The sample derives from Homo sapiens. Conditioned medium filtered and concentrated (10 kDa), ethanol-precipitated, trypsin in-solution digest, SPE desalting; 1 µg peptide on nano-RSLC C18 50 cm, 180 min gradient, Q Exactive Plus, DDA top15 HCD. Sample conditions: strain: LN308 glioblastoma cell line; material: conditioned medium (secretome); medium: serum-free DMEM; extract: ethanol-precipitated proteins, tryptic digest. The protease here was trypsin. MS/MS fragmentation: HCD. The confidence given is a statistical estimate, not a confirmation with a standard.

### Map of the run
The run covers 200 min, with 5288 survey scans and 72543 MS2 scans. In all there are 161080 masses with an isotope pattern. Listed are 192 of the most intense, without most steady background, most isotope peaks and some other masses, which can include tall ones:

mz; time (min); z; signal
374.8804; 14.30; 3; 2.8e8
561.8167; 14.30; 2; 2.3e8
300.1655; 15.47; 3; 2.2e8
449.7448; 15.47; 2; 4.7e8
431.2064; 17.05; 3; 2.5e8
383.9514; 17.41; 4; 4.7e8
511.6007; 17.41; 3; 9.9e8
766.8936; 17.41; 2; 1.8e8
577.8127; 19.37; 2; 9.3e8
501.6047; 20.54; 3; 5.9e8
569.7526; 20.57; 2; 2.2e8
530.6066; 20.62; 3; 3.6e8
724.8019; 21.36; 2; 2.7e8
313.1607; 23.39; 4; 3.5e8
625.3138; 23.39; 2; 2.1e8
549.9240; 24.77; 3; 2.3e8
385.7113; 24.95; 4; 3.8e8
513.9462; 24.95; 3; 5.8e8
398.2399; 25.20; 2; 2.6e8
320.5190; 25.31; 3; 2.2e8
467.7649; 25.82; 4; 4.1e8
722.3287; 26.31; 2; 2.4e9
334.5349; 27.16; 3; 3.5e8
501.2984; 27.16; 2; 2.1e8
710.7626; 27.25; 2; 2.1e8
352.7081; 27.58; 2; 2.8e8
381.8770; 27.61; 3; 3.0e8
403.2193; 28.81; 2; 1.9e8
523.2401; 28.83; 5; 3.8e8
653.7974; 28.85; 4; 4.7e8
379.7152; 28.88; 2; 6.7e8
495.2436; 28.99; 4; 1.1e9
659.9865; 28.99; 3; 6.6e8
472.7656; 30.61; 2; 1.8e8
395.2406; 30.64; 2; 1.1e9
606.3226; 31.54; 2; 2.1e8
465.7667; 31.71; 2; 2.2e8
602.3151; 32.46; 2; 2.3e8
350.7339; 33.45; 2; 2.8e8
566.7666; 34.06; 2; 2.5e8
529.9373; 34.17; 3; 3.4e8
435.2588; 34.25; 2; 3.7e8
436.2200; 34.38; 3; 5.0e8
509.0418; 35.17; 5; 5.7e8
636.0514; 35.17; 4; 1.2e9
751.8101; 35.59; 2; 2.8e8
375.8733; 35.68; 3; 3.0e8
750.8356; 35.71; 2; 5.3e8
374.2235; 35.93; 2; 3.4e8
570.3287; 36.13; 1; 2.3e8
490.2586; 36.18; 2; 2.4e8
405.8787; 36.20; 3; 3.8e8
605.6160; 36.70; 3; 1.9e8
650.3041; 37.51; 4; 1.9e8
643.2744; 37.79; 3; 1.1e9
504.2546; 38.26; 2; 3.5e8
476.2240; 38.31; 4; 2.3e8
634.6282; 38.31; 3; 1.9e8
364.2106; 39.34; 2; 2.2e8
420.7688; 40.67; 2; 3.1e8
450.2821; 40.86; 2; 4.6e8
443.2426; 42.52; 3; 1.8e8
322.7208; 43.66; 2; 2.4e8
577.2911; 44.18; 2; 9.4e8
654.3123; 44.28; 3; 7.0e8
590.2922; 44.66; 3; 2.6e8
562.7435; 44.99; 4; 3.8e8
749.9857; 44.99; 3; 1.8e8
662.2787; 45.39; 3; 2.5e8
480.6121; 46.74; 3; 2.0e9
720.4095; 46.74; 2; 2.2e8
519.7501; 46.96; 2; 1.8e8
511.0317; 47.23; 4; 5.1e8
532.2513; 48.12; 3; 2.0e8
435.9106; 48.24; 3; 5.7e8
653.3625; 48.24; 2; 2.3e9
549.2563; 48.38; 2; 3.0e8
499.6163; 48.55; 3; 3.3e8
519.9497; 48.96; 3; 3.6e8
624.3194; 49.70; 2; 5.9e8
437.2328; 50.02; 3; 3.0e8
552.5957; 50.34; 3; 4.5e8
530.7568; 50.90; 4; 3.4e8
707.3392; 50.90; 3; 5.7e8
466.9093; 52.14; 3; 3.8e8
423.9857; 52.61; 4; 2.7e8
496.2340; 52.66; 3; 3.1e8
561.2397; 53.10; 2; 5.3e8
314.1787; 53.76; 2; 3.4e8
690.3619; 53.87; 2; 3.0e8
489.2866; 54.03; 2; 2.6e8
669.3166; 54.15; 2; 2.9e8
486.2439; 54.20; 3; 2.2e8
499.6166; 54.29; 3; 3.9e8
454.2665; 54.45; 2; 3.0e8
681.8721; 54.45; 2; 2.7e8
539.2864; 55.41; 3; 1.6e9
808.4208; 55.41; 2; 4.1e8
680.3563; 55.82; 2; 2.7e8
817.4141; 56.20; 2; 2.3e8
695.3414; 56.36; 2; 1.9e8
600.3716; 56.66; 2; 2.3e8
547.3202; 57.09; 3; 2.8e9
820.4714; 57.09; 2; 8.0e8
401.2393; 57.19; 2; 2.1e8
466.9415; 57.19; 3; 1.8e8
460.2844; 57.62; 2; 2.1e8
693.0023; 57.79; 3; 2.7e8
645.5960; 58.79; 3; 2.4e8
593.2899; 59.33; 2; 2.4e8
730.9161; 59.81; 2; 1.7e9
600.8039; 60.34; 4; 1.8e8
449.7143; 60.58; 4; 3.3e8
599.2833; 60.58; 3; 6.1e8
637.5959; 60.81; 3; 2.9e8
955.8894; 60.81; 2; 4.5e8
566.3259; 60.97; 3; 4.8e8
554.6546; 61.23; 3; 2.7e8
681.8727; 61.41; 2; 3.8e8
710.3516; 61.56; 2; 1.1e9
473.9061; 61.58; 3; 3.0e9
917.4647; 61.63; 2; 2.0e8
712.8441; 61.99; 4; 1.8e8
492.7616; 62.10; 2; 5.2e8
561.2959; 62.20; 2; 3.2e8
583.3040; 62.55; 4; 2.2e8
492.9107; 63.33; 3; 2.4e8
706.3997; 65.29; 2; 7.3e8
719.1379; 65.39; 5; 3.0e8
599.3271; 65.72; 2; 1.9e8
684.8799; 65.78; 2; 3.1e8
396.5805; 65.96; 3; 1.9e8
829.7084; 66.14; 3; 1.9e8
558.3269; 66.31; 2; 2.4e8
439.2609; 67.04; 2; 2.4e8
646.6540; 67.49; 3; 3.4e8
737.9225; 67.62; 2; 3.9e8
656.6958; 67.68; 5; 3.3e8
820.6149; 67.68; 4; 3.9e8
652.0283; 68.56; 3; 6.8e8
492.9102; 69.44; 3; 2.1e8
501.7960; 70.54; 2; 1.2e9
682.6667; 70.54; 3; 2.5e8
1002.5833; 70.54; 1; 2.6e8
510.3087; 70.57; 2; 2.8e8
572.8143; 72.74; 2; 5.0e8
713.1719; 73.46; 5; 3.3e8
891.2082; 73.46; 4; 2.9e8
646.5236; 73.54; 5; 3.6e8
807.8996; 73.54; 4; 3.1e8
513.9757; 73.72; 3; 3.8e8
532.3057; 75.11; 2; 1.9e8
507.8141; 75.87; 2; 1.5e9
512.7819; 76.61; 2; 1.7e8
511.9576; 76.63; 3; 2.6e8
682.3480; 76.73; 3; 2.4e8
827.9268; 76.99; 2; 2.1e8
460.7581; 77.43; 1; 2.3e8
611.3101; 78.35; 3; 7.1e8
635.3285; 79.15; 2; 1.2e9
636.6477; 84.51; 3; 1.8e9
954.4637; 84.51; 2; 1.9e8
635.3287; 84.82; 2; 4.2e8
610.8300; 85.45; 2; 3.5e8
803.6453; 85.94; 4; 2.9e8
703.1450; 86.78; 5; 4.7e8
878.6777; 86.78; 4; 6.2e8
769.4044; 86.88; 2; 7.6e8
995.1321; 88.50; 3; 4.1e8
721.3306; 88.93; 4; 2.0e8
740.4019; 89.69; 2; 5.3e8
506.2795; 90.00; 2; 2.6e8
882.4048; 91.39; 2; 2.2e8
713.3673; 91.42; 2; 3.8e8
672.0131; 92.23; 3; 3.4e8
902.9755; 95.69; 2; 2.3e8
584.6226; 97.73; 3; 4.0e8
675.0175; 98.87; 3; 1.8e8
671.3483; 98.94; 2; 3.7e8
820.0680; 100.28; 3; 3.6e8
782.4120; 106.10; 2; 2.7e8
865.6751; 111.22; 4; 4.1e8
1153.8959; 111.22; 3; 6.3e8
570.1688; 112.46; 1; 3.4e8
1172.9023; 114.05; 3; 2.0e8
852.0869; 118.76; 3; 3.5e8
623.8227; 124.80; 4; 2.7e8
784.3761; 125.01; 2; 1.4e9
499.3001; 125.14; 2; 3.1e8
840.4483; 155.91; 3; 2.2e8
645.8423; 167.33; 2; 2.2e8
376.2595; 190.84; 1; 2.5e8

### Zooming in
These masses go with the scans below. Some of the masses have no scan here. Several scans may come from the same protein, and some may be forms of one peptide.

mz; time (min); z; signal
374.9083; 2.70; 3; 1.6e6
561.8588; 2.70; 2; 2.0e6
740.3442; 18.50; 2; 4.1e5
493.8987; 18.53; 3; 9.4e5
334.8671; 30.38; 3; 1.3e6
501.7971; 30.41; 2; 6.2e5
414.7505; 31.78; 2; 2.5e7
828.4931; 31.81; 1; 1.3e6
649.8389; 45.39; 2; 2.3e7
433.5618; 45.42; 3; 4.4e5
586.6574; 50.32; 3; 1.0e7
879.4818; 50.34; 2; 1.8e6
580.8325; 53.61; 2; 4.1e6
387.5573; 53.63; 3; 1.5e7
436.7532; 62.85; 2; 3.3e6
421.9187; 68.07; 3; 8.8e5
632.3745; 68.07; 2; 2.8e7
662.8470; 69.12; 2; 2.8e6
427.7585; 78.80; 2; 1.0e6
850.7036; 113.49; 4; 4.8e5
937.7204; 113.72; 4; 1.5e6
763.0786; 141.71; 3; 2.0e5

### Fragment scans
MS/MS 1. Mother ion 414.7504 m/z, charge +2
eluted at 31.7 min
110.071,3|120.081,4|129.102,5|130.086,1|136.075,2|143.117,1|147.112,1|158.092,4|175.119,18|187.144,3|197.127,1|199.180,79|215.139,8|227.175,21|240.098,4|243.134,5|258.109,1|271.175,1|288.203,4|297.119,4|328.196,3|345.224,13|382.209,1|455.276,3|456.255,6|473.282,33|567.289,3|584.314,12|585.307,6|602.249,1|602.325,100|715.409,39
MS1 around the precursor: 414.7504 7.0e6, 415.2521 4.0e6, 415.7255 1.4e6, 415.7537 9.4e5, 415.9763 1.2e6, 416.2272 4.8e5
Annotation:
* 602.325 = y5
* 199.180 = a2
* 715.409 = y6
* 473.282 = y4
* 227.175 = b2
* 175.119 = y1
* 345.224 = y3
* 584.314 = y5-H2O
* 215.139 = internal-LE-CO
* 456.255 = y4-NH3
* 243.134 = internal-LE
* 288.203 = y2
* 158.092 = y1-NH3
* 240.098 = internal-EQ-H2O
* 328.196 = y3-NH3
* 455.276 = y4-H2O
* 271.175 = y2-NH3
* 258.109 = internal-EQ
Peptide call: LLEQGLR (confidence 99%)
From: Fatty acid synthase (FASN, P49327) (or a close relative)

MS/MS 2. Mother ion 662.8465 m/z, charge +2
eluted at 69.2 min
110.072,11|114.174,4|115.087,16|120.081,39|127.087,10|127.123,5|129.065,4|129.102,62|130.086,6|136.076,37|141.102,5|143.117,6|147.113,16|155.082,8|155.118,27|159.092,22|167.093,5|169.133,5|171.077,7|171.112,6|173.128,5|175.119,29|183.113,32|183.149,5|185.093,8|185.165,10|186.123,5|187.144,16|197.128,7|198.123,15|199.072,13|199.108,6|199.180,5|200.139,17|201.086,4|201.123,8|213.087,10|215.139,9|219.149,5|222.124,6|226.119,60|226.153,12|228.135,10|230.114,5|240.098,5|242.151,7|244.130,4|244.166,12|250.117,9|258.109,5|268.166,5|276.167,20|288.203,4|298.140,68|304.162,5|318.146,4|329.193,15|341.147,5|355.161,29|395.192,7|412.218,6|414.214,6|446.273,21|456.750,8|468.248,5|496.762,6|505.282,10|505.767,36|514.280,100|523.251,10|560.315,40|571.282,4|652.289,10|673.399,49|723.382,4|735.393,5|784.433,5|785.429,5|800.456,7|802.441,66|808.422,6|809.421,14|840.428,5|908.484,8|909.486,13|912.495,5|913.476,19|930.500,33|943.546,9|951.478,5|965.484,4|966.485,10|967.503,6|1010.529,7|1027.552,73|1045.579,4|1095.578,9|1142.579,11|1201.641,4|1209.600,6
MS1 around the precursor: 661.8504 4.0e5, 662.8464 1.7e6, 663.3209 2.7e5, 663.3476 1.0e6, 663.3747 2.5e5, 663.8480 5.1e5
Annotation:
* 514.280 = y9(2+)
* 1027.552 = y9
* 298.140 = b3
* 802.441 = y7
* 226.119 = internal-PQ
* 673.399 = y6
* 560.315 = y5
* 505.767 = y9-NH3(2+)
* 930.500 = y8
* 183.113 = b2
* 175.119 = y1
* 355.161 = internal-PQE
* 155.118 = a2
* 446.273 = y4
* 276.167 = y2
* 913.476 = y8-NH3
* 200.139 = internal-LN-CO
* 187.144 = internal-IT-CO
* 198.123 = internal-PQ-CO
* 1142.579 = y10
* 213.087 = internal-DP
* 228.135 = internal-LN
* 652.289 = b6
* 523.251 = b5
* 215.139 = internal-IT
* 456.750 = y8-H2O(2+)
* 185.093 = internal-DP-CO
* 395.192 = b4
* 197.128 = internal-IT-H2O
* 1010.529 = y9-NH3
* 171.112 = internal-GI
* 143.117 = internal-GI-CO
* 258.109 = internal-QE
* 785.429 = y7-H2O 13C
* 468.248 = internal-PQEL
* 784.433 = y7-H2O
* 341.147 = internal-DPQ
* 240.098 = internal-QE-H2O
* 912.495 = y8-H2O
* 230.114 = internal-QE-CO
Peptide call: [Delta:H(2)C(2)]-VGDPQELNGITR (confidence 90%)
From: Fatty acid synthase (FASN, P49327)

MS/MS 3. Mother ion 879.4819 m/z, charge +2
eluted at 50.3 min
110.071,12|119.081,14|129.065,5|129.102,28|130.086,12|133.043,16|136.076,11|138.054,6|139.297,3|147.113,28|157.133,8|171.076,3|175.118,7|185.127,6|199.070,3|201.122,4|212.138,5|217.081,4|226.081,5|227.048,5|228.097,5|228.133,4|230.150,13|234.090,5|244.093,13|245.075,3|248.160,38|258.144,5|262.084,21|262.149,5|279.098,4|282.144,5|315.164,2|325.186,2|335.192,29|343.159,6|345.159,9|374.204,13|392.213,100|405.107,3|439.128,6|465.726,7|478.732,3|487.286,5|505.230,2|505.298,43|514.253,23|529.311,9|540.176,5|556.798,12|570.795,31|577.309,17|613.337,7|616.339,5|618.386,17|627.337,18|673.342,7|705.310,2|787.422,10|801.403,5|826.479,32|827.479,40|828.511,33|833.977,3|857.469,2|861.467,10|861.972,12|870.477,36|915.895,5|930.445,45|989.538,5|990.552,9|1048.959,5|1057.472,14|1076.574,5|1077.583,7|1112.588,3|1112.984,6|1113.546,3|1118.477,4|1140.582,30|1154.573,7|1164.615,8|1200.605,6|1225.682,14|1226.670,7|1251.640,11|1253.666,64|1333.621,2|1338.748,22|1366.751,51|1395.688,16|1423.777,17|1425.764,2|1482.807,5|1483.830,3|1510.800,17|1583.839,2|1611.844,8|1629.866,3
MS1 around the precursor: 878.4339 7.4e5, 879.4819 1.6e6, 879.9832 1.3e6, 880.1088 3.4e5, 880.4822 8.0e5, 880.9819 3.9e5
Annotation:
* 392.213 = y4
* 1253.666 = b11
* 1366.751 = b12
* 930.445 = b8
* 505.298 = y5
* 248.160 = y2
* 870.477 = precursor-H2O(2+)
* 828.511 = y8
* 570.795 = b10(2+)
* 1140.582 = b10
* 335.192 = y3
* 147.113 = y1
* 129.102 = y1-H2O
* 514.253 = b9(2+)
* 1338.748 = a12
* 627.337 = b11(2+)
* 618.386 = y6
* 1510.800 = b14
* 1423.777 = b13
* 133.043 = imm C(cam)
* 230.150 = y2-H2O
* 374.204 = y4-H2O
* 130.086 = y1-NH3
* 787.422 = y14(2+)
* 345.159 = b3
* 157.133 = a2
* 1611.844 = b15
* 673.342 = b6
* 465.726 = b8(2+)
* 185.127 = b2
* 801.403 = b7
* 487.286 = y5-H2O
* 1482.807 = a14
* 258.144 = internal-IGS
* 1112.588 = a10
Peptide call: ALC[Carbamidomethyl]ATRQEPLLIGSTK (confidence 99%)
From: Fatty acid synthase (FASN, P49327)

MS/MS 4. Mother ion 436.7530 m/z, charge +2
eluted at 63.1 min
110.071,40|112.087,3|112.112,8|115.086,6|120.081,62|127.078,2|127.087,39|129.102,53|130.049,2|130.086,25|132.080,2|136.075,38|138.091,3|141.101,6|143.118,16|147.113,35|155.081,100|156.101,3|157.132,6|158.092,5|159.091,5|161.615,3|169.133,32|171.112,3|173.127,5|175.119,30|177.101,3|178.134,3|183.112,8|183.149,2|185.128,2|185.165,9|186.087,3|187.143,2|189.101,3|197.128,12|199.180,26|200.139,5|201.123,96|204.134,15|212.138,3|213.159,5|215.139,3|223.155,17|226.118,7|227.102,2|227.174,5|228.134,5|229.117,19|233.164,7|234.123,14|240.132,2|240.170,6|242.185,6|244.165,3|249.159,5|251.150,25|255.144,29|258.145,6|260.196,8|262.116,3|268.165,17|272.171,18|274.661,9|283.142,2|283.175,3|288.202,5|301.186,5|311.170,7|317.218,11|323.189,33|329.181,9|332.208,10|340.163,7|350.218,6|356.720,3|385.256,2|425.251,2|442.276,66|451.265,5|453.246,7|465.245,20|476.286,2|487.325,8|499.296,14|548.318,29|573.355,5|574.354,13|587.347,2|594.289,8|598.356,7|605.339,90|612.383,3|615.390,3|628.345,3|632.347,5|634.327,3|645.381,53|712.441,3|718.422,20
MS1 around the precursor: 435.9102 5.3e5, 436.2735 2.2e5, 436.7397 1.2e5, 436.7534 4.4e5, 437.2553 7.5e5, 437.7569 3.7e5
Annotation:
* 155.081 = b2
* 605.339 = y5
* 442.276 = y4
* 127.087 = a2
* 136.075 = imm Y
* 175.119 = y1
* 255.144 = y2-NH3
* 718.422 = y6
* 272.171 = y2
* 268.165 = b3
* 240.170 = a3
* 158.092 = y1-NH3
* 112.087 = imm R-NH3
* 385.256 = y3
* 425.251 = y4-NH3
Peptide call: [Delta:H(2)C(2)]-AGLYGLPR (confidence 85%)
From: Fatty acid synthase (FASN, P49327)

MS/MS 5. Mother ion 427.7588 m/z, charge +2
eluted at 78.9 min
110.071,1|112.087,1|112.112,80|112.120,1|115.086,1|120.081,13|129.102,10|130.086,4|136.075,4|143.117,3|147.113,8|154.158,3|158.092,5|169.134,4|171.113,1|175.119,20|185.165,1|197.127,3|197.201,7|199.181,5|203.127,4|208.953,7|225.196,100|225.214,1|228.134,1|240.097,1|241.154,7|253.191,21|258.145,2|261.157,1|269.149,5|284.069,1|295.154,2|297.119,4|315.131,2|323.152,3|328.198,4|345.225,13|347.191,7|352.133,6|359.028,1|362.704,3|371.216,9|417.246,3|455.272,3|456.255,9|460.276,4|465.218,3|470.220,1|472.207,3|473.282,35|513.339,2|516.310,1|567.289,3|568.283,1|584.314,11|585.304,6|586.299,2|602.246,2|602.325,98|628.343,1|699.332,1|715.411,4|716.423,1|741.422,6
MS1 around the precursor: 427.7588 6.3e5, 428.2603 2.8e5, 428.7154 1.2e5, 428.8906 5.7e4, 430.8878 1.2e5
Against scan 1, the neutral mass is about 26.02 Da heavier. The peaks in common include that scan's y1, y3, y4, y5 and y6. Shifted by that mass: scan 1's b2 to 253.191.
Annotation:
* 225.196 = a2
* 602.325 = y5
* 112.112 = a1
* 473.282 = y4
* 253.191 = b2
* 175.119 = y1
* 345.225 = y3
* 584.314 = y5-H2O
* 456.255 = y4-NH3
* 585.304 = y5-NH3
* 158.092 = y1-NH3
* 328.198 = y3-NH3
* 715.411 = y6
* 297.119 = internal-EQG-H2O
* 143.117 = internal-GL-CO
* 455.272 = y4-H2O
* 315.131 = internal-EQG
* 112.087 = imm R-NH3
* 171.113 = internal-GL
Peptide call: [Delta:H(2)C(2)]-LLEQGLR (confidence 90%)
From: Fatty acid synthase (FASN, P49327) (or a close relative)

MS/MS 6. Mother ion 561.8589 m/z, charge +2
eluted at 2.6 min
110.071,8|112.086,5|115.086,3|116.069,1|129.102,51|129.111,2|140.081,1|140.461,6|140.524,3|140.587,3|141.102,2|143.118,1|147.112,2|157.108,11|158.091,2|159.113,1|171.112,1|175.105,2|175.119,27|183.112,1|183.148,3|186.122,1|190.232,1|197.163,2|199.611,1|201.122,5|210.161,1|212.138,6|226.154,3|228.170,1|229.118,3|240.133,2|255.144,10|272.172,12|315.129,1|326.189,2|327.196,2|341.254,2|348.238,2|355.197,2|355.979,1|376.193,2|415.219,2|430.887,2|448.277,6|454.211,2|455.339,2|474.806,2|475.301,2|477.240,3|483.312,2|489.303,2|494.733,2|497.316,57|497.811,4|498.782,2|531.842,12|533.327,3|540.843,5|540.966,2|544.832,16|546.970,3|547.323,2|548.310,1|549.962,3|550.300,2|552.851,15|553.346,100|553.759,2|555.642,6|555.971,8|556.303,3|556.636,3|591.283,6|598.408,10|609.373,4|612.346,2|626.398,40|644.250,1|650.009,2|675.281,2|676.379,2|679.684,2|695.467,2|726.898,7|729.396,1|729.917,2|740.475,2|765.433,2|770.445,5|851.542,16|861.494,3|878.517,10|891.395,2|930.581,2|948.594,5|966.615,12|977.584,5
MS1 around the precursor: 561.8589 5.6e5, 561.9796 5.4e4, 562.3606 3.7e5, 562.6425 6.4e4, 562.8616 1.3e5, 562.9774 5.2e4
Annotation:
* 553.346 = precursor-NH3(2+)
* 497.316 = y4
* 626.398 = b5
* 175.119 = y1
* 851.542 = b7
* 552.851 = precursor-H2O(2+)
* 272.172 = y2
* 157.108 = y1-H2O
* 878.517 = y7-NH3
* 255.144 = y2-NH3
* 448.277 = y7(2+)
* 977.584 = y8-NH3
* 112.086 = imm R-NH3
* 948.594 = b8
* 497.811 = y8(2+)
* 609.373 = b5-NH3
* 226.154 = internal-PK
* 355.197 = internal-EPK
* 930.581 = b8-H2O
* 341.254 = b3
* 489.303 = y8-NH3(2+)
* 765.433 = y6-NH3
* 158.091 = y1-NH3
* 474.806 = b8(2+)
* 210.161 = b2-H2O
* 228.170 = b2
Peptide call: KVIREPKPR (confidence 98%)
From: Fatty acid synthase (FASN, P49327)

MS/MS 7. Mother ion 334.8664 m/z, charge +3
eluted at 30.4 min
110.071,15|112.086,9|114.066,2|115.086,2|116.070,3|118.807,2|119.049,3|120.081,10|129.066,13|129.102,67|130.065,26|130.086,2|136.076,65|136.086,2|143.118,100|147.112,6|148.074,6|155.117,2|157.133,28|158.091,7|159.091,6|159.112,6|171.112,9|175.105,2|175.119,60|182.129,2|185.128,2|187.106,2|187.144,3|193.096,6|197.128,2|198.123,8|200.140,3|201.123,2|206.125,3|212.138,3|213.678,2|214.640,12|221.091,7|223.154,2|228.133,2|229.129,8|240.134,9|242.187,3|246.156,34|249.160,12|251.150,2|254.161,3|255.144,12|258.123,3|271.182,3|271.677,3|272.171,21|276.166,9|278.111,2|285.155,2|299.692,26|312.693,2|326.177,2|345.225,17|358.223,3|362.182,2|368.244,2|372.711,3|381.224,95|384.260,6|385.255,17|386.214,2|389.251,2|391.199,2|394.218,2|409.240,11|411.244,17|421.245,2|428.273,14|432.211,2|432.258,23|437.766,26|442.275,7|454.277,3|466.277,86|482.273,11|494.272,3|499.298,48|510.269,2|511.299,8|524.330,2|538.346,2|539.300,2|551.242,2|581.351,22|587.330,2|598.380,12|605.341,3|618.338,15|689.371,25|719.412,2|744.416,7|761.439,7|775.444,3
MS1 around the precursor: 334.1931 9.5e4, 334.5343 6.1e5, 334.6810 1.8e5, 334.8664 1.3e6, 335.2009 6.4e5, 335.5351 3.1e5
Annotation:
* 143.118 = internal-GL-CO
* 381.224 = y6(2+)
* 466.277 = y8(2+)
* 136.076 = imm Y
* 175.119 = y1
* 437.766 = y7(2+)
* 299.692 = y5(2+)
* 581.351 = y5-NH3
* 411.244 = y3-NH3
* 428.273 = y3
* 129.066 = b2
* 598.380 = y5
* 214.640 = y3(2+)
* 112.086 = imm R-NH3
* 171.112 = internal-GL
* 761.439 = y6
* 744.416 = y6-NH3
* 158.091 = y1-NH3
* 221.091 = internal-YG
* 193.096 = internal-YG-CO
* 372.711 = y6-NH3(2+)
* 254.161 = internal-PR
* 206.125 = y3-NH3(2+)
* 271.182 = y4(2+)
* 524.330 = y4-NH3
* 391.199 = internal-GLYG
Peptide call: AGLYGLPRR (confidence 98%)
From: Fatty acid synthase (FASN, P49327)
Probably mixed in: ALKAWSVAR, 3+, precursor 334.53. Ions: b2 185.128, y2 246.156, y3 345.225, b4 384.260, y4 432.258, y5 618.338, y6 689.371

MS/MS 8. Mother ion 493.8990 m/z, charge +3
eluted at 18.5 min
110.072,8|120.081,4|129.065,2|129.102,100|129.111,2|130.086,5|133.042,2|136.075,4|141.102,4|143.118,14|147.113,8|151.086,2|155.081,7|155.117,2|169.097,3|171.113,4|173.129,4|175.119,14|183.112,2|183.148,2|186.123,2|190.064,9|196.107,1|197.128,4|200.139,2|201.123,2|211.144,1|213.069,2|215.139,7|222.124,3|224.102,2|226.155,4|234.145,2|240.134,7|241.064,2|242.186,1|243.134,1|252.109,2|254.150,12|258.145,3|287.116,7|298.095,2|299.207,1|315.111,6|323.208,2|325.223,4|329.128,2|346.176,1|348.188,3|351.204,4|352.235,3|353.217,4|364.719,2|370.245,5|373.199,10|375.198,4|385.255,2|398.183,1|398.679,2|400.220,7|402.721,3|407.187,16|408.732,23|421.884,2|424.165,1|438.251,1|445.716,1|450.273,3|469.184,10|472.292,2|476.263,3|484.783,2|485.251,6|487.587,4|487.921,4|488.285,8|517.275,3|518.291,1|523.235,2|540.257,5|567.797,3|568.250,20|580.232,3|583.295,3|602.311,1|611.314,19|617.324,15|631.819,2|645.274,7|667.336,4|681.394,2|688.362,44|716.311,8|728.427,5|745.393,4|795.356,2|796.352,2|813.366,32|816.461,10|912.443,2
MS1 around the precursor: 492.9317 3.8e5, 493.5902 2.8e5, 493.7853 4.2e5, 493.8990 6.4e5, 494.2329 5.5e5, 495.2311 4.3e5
Annotation:
* 129.102 = y1-H2O
* 813.366 = y7
* 568.250 = b5
* 407.187 = y7(2+)
* 254.150 = internal-PGV
* 469.184 = b4
* 190.064 = a1
* 716.311 = y6
* 110.072 = imm H
* 147.113 = y1
* 287.116 = a2
* 645.274 = y5
* 485.251 = y4
* 315.111 = b2
* 130.086 = y1-NH3
* 540.257 = a5
* 667.336 = b6
* 351.204 = internal-PPGV
* 353.217 = internal-PGVV
* 450.273 = internal-PPGVV
* 348.188 = y3
* 583.295 = y11(2+)
* 580.232 = internal-PAC[Carbamidomethyl]HN
* 796.352 = y7-NH3
* 329.128 = internal-PAC[Carbamidomethyl]
* 133.042 = imm C(cam)
* 234.145 = y2
* 631.819 = y12(2+)
* 398.679 = y7-NH3(2+)
* 795.356 = y7-H2O
* 912.443 = y8
* 398.183 = y7-H2O(2+)
Peptide call: [Carbamidomethyl]-C[Carbamidomethyl]PPGVVPAC[Carbamidomethyl]HNSK (confidence 90%)
From: Fatty acid synthase (FASN, P49327)

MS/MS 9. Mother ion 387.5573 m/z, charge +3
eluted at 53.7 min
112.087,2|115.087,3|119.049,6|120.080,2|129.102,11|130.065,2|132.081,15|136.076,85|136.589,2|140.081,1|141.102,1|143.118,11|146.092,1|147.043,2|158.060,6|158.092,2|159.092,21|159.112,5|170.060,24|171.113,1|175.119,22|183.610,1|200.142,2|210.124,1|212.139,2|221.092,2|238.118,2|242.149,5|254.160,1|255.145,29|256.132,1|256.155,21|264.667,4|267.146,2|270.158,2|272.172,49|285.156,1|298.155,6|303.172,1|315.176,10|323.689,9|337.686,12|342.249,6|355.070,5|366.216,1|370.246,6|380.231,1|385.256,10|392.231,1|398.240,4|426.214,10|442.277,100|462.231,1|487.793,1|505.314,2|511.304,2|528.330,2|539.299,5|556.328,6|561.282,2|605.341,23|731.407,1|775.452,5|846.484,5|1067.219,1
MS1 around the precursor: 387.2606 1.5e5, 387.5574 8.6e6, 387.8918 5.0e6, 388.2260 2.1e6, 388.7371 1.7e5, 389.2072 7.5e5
Compared with scan 4, the neutral mass is about 288.16 Da heavier. Shared peaks include that scan's y1, y2, y3, y4 and y5. Shifted by that mass: that scan's b3 to 556.328 (b5 here).
Annotation:
* 442.277 = y4
* 136.076 = imm Y
* 272.172 = y2
* 255.145 = y2-NH3
* 605.341 = y5
* 175.119 = y1
* 159.092 = imm W
* 143.118 = internal-GL-CO
* 385.256 = y3
* 426.214 = b4-NH3
* 298.155 = b2-NH3
* 370.246 = internal-KAGL
* 556.328 = b5
* 539.299 = b5-NH3
* 846.484 = y8
* 775.452 = y7
* 242.149 = internal-AGL
* 158.092 = b2(2+)
* 221.092 = internal-YG
* 528.330 = a5
* 136.589 = y2(2+)
* 112.087 = imm R-NH3
* 487.793 = y9(2+)
* 303.172 = y5(2+)
* 254.160 = y2-H2O
* 171.113 = internal-GL
Peptide call: WKAGLYGLPR (confidence 99%)
From: Fatty acid synthase (FASN, P49327)

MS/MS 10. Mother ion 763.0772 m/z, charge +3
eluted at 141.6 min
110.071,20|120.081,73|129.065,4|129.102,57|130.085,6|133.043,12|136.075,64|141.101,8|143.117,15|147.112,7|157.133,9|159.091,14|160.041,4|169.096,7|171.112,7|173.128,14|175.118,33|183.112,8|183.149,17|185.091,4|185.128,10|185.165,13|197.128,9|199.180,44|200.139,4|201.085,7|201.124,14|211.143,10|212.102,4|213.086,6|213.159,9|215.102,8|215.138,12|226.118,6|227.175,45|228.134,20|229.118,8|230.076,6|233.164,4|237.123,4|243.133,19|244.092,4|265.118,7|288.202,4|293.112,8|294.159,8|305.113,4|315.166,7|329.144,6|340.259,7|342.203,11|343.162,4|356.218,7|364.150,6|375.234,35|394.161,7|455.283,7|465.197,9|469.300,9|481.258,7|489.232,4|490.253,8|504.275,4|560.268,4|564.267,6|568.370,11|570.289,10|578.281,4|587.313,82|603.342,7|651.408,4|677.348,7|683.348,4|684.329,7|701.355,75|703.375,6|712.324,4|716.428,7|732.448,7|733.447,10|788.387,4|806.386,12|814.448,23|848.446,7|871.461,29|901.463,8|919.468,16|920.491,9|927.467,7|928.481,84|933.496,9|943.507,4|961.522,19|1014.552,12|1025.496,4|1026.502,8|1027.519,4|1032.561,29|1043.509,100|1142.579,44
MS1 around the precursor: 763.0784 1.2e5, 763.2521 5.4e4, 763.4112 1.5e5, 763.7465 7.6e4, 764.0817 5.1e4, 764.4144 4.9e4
Annotation:
* 1043.509 = y10
* 928.481 = y9
* 587.313 = y5
* 701.355 = y6
* 136.075 = imm Y
* 227.175 = b2
* 199.180 = a2
* 1142.579 = y11
* 375.234 = y3
* 175.118 = y1
* 871.461 = y8
* 1032.561 = b9
* 228.134 = internal-IN
* 961.522 = b8
* 243.133 = internal-LE
* 143.117 = internal-GI-CO
* 201.124 = internal-VT
* 173.128 = internal-VT-CO
* 185.165 = internal-IV-CO
* 215.138 = internal-LE-CO
* 1014.552 = b9-H2O
* 568.370 = b5
* 342.203 = internal-LEV
* 185.128 = internal-AI
* 570.289 = y5-NH3
* 157.133 = internal-AI-CO
* 469.300 = b4
* 465.197 = internal-TYEA
* 213.159 = internal-IV
* 215.102 = internal-VD
* 294.159 = y5(2+)
* 229.118 = internal-EV
* 183.112 = internal-VT-H2O
* 293.112 = internal-YE
* 684.329 = y6-NH3
* 394.161 = internal-TYE
* 265.118 = internal-TY
* 201.085 = internal-EA
* 455.283 = internal-LLEV
* 340.259 = b3
* 356.218 = internal-LLE
* 171.112 = internal-GI
* 230.076 = internal-DGG
* 329.144 = internal-VDGG
* 213.086 = internal-PD
* 364.150 = internal-YEA
* 212.102 = internal-NP
* 200.139 = internal-IN-CO
* 651.408 = b6-H2O
* 343.162 = internal-DGGI
* 288.202 = y2
* 237.123 = y4-NH3(2+)
* 185.091 = internal-PD-CO
* 1025.496 = y10-H2O
* 683.348 = y6-H2O
* 943.507 = b8-H2O
Peptide call: LLLEVTYEAIVDGGINPDSLR (confidence 99%)
From: Fatty acid synthase (FASN, P49327)

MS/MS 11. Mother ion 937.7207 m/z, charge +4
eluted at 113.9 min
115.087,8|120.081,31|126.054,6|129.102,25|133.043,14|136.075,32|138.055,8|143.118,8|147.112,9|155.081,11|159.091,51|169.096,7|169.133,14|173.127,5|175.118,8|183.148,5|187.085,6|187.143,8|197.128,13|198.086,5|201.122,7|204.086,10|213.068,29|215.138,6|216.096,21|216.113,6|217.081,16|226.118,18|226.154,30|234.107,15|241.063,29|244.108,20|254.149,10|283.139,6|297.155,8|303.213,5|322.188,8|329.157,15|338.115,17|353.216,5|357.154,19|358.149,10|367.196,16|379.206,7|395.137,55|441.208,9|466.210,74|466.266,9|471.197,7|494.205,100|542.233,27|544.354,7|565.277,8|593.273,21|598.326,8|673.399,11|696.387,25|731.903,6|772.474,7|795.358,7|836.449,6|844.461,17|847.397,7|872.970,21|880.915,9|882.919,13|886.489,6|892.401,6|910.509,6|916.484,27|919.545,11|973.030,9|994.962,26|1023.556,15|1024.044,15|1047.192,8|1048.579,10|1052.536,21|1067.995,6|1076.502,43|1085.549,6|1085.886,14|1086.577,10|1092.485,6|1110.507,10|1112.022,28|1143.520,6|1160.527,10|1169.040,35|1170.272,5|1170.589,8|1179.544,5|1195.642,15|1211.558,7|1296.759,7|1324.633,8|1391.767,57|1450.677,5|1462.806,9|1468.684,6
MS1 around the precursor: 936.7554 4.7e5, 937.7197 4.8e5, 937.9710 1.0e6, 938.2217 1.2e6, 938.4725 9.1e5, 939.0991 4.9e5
Annotation:
* 494.205 = b5
* 466.210 = a5
* 1391.767 = y11
* 395.137 = b4
* 120.081 = imm F
* 213.068 = a2
* 241.063 = b2
* 916.484 = y16(2+)
* 696.387 = y11(2+)
* 129.102 = y1-H2O
* 1052.536 = y28(3+)
* 872.970 = y15(2+)
* 593.273 = b6
* 338.115 = b3
* 844.461 = y14(2+)
* 1195.642 = y9
* 1023.556 = y18(2+)
* 133.043 = imm C(cam)
* 1085.886 = y29(3+) 13C
* 919.545 = y7
* 673.399 = y5
* 254.149 = internal-PGV
* 1048.579 = y8
* 1462.806 = y12
* 973.030 = y17(2+)
* 147.112 = y1
* 565.277 = a6
* 598.326 = y9(2+)
* 297.155 = internal-PQA
* 772.474 = y6
* 544.354 = y4
* 731.903 = y12(2+)
* 1143.520 = b22(2+)
* 283.139 = internal-GPQ
* 1085.549 = y29(3+)
* 303.213 = y2
* 353.216 = internal-PGVV
Peptide call: C[Pyro-carbamidomethyl]PPGVVPAC[Carbamidomethyl]HNSKDTVTISGPQAPVFEFVEQLRK (confidence 75%)
From: Fatty acid synthase (FASN, P49327), if the peptide is right

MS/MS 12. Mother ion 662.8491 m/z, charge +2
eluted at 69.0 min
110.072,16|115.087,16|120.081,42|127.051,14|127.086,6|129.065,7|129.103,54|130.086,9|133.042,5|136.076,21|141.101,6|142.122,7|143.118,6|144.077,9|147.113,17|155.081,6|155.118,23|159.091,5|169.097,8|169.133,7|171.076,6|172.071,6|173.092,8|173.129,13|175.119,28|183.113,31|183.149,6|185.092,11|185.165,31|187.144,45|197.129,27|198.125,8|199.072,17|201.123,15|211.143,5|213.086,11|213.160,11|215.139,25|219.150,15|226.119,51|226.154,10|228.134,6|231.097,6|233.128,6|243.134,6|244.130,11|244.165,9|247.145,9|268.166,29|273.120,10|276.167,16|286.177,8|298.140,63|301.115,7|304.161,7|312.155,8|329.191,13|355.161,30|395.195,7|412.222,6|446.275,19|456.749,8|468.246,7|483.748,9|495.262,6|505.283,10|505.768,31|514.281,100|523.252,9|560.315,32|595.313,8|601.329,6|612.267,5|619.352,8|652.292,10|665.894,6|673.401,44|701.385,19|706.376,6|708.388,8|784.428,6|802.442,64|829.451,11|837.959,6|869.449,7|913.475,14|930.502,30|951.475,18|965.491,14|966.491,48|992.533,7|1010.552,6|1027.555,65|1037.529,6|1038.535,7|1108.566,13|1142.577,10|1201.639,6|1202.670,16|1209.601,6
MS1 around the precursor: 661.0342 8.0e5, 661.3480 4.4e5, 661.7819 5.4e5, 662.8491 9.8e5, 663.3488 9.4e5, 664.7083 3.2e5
The same precursor as scan 2 and at about the same time. Shared peaks include scan 2's y4, y5, y6, y7, y8, y9, y9(2+) and y10.
Annotation:
* 514.281 = y9(2+)
* 1027.555 = y9
* 802.442 = y7
* 298.140 = b3
* 673.401 = y6
* 560.315 = y5
* 505.768 = y9-NH3(2+)
* 183.113 = b2
* 355.161 = internal-PQE
* 930.502 = y8
* 175.119 = y1
* 155.118 = a2
* 446.275 = y4
* 276.167 = y2
* 913.475 = y8-NH3
* 652.292 = b6
* 1142.577 = y10
* 523.252 = b5
* 456.749 = y8-H2O(2+)
* 468.246 = internal-PQEL
* 395.195 = b4
* 784.428 = y7-H2O
Peptide call: [Delta:H(2)C(2)]-VGDPQELNGITR (confidence 90%)
From: Fatty acid synthase (FASN, P49327)

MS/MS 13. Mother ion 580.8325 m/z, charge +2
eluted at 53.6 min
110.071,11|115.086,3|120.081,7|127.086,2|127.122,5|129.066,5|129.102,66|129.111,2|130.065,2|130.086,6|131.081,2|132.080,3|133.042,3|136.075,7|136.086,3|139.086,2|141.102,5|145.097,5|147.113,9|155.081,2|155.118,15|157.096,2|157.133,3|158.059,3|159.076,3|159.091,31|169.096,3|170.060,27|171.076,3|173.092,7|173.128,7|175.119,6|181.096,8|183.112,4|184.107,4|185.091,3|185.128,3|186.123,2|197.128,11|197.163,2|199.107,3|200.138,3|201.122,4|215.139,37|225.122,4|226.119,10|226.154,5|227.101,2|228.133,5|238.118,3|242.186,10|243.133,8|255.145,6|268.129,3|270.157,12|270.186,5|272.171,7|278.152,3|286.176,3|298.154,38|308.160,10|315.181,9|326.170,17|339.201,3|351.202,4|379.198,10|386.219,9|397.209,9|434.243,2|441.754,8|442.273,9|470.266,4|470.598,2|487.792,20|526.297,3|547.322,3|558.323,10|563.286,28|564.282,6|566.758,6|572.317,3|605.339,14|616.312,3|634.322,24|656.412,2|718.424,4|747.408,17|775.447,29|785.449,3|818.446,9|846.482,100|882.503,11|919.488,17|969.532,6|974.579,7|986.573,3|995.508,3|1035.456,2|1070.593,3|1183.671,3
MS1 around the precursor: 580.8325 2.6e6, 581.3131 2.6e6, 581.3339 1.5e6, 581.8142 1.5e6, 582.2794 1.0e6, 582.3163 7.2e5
The same neutral mass as scan 9, in a different charge state and at about the same time. Recurring here: scan 9's y1, y2, y4, y5, y7, y8 and y9(2+).
Annotation:
* 846.482 = y8
* 298.154 = b2-NH3
* 159.091 = imm W
* 775.447 = y7
* 487.792 = y9(2+)
* 605.339 = y5
* 315.181 = b2
* 442.273 = y4
* 386.219 = b3
* 136.075 = imm Y
* 272.171 = y2
* 974.579 = y9
* 175.119 = y1
* 255.145 = y2-NH3
* 718.424 = y6
* 351.202 = y6-NH3(2+)
* 572.317 = precursor-NH3(2+)
Peptide call: WKAGLYGLPR (confidence 99%)
From: Fatty acid synthase (FASN, P49327)
Probably mixed in: EITALAPSTMK, 2+, precursor 581.31. Ions: y1 147.113, b2 243.133, y2 278.152, y3 379.198, y5 563.286, y6 634.322, y7 747.408, y8 818.446, y9 919.488

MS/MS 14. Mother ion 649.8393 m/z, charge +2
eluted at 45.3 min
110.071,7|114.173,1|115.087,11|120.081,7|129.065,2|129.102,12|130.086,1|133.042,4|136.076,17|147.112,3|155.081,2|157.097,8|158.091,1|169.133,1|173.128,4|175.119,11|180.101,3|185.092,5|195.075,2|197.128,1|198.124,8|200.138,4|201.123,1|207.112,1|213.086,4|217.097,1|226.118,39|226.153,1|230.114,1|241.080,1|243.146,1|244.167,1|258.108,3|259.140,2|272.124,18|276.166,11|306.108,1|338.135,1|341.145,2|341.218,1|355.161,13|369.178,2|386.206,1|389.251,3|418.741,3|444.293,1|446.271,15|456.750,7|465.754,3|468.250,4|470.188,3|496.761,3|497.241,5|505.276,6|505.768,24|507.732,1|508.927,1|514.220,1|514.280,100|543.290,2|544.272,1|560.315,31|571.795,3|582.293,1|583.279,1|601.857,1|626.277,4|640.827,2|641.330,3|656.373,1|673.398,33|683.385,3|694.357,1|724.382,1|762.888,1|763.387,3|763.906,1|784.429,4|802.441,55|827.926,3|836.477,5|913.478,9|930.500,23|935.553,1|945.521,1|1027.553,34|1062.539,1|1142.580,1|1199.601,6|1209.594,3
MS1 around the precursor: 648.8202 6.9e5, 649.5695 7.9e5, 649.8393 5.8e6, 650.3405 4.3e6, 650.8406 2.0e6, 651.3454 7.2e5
Relative to scan 2, this peptide measures about 26.01 Da lighter. Shared peaks include scan 2's y4, y5, y6, y7, y8, y9, y9(2+) and y10. Shifted by that mass: that scan's b2 to 157.097, b3 to 272.124, b4 to 369.178, b5 to 497.241, b6 to 626.277.
Annotation:
* 514.280 = y9(2+)
* 802.441 = y7
* 226.118 = internal-PQ
* 1027.553 = y9
* 673.398 = y6
* 560.315 = y5
* 505.768 = y9-NH3(2+)
* 930.500 = y8
* 272.124 = b3
* 446.271 = y4
* 355.161 = internal-PQE
* 129.102 = a2
* 276.166 = y2
* 175.119 = y1
* 913.478 = y8-NH3
* 157.097 = b2
* 198.124 = internal-PQ-CO
* 456.750 = y8-H2O(2+)
* 1199.601 = y11
* 505.276 = y9-H2O(2+)
* 497.241 = b5
* 185.092 = internal-DP-CO
* 626.277 = b6
* 213.086 = internal-DP
* 784.429 = y7-H2O
* 571.795 = y10(2+)
* 258.108 = internal-QE
* 641.330 = precursor-NH3(2+)
* 465.754 = y8(2+)
* 389.251 = y3
* 470.188 = internal-DPQE
* 543.290 = y5-NH3
* 259.140 = y2-NH3
* 640.827 = precursor-H2O(2+)
* 369.178 = b4
* 341.145 = internal-DPQ
* 656.373 = y6-NH3
* 1142.580 = y10
* 230.114 = internal-QE-CO
* 158.091 = y1-NH3
* 386.206 = internal-NGIT
Peptide call: VGDPQELNGITR (confidence 99%)
From: Fatty acid synthase (FASN, P49327)

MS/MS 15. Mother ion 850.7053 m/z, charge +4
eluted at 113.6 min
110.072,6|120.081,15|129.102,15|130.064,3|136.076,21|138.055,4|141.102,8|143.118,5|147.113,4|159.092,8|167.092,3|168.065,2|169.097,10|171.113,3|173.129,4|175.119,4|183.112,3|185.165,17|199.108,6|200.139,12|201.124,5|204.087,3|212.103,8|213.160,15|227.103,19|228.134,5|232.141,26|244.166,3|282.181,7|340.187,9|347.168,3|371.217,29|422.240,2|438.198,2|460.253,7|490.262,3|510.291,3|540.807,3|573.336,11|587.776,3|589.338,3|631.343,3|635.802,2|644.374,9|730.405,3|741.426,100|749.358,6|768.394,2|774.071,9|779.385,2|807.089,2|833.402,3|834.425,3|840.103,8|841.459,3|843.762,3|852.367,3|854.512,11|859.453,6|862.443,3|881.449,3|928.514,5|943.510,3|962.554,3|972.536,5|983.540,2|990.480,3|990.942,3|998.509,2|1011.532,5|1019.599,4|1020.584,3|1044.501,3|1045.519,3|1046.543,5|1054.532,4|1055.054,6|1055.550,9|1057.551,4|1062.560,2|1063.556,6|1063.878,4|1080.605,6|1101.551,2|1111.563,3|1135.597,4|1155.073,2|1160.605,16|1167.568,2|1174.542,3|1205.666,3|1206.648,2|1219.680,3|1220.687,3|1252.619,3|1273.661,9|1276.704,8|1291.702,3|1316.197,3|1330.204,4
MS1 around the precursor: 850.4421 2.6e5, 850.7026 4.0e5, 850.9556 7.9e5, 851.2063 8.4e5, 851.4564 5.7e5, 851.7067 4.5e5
Annotation:
* 741.426 = y7
* 371.217 = y7(2+)
* 232.141 = y2
* 227.103 = internal-PE
* 185.165 = a2
* 1160.605 = b20(2+)
* 213.160 = b2
* 120.081 = imm F
* 200.139 = internal-NL-CO
* 573.336 = y5
* 854.512 = y8
* 169.097 = internal-AP
* 644.374 = y6
* 340.187 = internal-PEI
* 774.071 = b20(3+)
* 1273.661 = b22(2+)
* 1055.550 = b18(2+) 13C
* 159.092 = imm W
* 1276.704 = b11
* 141.102 = internal-AP-CO
* 212.103 = internal-PN
* 460.253 = y4
* 282.181 = internal-IPA
* 1080.605 = y10
* 110.072 = imm H
* 199.108 = internal-PE-CO
* 1055.054 = b18(2+)
* 228.134 = internal-NL
* 143.118 = internal-GL-CO
* 1046.543 = b18-NH3(2+)
* 1011.532 = b17(2+)
* 201.124 = internal-LS
* 1330.204 = b23(2+)
* 173.129 = internal-LS-CO
* 175.119 = y1
* 1019.599 = b9
* 1205.666 = b10
* 171.113 = internal-GL
* 1291.702 = y12
* 540.807 = y10(2+)
* 347.168 = y3
* 183.112 = internal-LS-H2O
* 510.291 = internal-PALLD
* 438.198 = internal-PNPE
* 1062.560 = y19(2+)
Peptide call: VLLSLEH[Carbamidomethyl]GLWAPNLHFHSPNPEIPALLDGR (confidence 65%); VLLSLE[Carbamidomethyl]HGLWAPNLHFHSPNPEIPALLDGR (confidence 5%)
From: Fatty acid synthase (FASN, P49327), if the peptide is right

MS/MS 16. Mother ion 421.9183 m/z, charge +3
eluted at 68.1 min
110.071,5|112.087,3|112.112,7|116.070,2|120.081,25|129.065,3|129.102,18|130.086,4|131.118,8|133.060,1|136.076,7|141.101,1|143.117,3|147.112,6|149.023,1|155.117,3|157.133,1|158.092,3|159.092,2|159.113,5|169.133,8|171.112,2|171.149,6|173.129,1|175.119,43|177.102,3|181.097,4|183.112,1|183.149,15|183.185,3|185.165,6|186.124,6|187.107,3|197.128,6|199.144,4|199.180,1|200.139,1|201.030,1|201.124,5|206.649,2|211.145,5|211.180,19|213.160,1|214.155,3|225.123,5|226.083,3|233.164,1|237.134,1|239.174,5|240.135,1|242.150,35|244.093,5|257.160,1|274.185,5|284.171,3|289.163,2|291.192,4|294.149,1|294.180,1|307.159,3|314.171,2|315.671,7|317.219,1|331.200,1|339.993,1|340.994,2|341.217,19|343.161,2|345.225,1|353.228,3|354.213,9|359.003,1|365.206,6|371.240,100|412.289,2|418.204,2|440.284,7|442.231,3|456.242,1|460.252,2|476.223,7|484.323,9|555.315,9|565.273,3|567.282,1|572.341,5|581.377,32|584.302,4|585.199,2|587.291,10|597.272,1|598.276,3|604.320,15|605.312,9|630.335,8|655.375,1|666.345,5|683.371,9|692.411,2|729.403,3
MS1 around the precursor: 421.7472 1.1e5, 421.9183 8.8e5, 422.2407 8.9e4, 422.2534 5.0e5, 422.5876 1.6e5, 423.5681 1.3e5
Annotation:
* 371.240 = y3
* 175.119 = y1
* 242.150 = b2
* 581.377 = y5
* 341.217 = b3
* 183.149 = internal-PL-CO
* 354.213 = y3-NH3
* 683.371 = b6
* 555.315 = b5
* 484.323 = y4
* 169.133 = internal-PV-CO
* 440.284 = b4
* 197.128 = internal-PV
* 171.149 = internal-VV-CO
* 186.124 = y3(2+)
* 211.145 = internal-PL
* 666.345 = b6-NH3
* 225.123 = b2-NH3
* 244.093 = internal-DQ
* 274.185 = y2
* 199.144 = internal-VV
* 291.192 = y5(2+)
* 353.228 = y3-H2O
* 214.155 = a2
* 442.231 = internal-QVVD
* 158.092 = y1-NH3
* 112.087 = imm R-NH3
* 343.161 = internal-VDQ
* 314.171 = internal-VVD
* 412.289 = a4
* 692.411 = y6-NH3
* 257.160 = y2-NH3
* 655.375 = a6
Peptide call: LQVVDQPLPVR (confidence 99%)
From: Fatty acid synthase (FASN, P49327)

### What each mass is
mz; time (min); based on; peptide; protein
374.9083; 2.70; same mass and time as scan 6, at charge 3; KVIREPKPR; FASN
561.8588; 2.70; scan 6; KVIREPKPR; FASN
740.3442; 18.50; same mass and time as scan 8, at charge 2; [Carbamidomethyl]-C[Carbamidomethyl]PPGVVPAC[Carbamidomethyl]HNSK; FASN
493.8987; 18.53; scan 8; [Carbamidomethyl]-C[Carbamidomethyl]PPGVVPAC[Carbamidomethyl]HNSK; FASN
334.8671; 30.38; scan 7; AGLYGLPRR; FASN
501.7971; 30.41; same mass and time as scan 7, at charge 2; AGLYGLPRR; FASN
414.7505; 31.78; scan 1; LLEQGLR; FASN (or a close relative)
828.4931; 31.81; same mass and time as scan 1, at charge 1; LLEQGLR; FASN (or a close relative)
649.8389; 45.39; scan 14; VGDPQELNGITR; FASN
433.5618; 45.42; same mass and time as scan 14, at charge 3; VGDPQELNGITR; FASN
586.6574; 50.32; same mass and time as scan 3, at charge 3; ALC[Carbamidomethyl]ATRQEPLLIGSTK; FASN
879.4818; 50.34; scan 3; ALC[Carbamidomethyl]ATRQEPLLIGSTK; FASN
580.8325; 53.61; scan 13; WKAGLYGLPR; FASN
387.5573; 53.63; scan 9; WKAGLYGLPR; FASN
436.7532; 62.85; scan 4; [Delta:H(2)C(2)]-AGLYGLPR; FASN
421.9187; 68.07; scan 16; LQVVDQPLPVR; FASN
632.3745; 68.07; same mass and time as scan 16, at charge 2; LQVVDQPLPVR; FASN
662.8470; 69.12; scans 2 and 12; [Delta:H(2)C(2)]-VGDPQELNGITR; FASN
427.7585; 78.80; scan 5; [Delta:H(2)C(2)]-LLEQGLR; FASN (or a close relative)
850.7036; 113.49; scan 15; VLLSLEH[Carbamidomethyl]GLWAPNLHFHSPNPEIPALLDGR (uncertain); FASN, if the peptide is right
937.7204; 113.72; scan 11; C[Pyro-carbamidomethyl]PPGVVPAC[Carbamidomethyl]HNSKDTVTISGPQAPVFEFVEQLRK (uncertain); FASN, if the peptide is right
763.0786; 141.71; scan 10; LLLEVTYEAIVDGGINPDSLR; FASN

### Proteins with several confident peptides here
- Scans 1, 2, 3, 4, 5, 6, 7, 8, 9, 10, 12, 13, 14 and 16: 10 peptides of Fatty acid synthase (FASN, P49327). These scans cover residues 40-50, 81-101, 299-326, 374-384, 437-443, 634-646 and 700-708 of its 2511 residues. 1 of the peptides could also come from a close relative. Scans 11 and 15 may belong here too.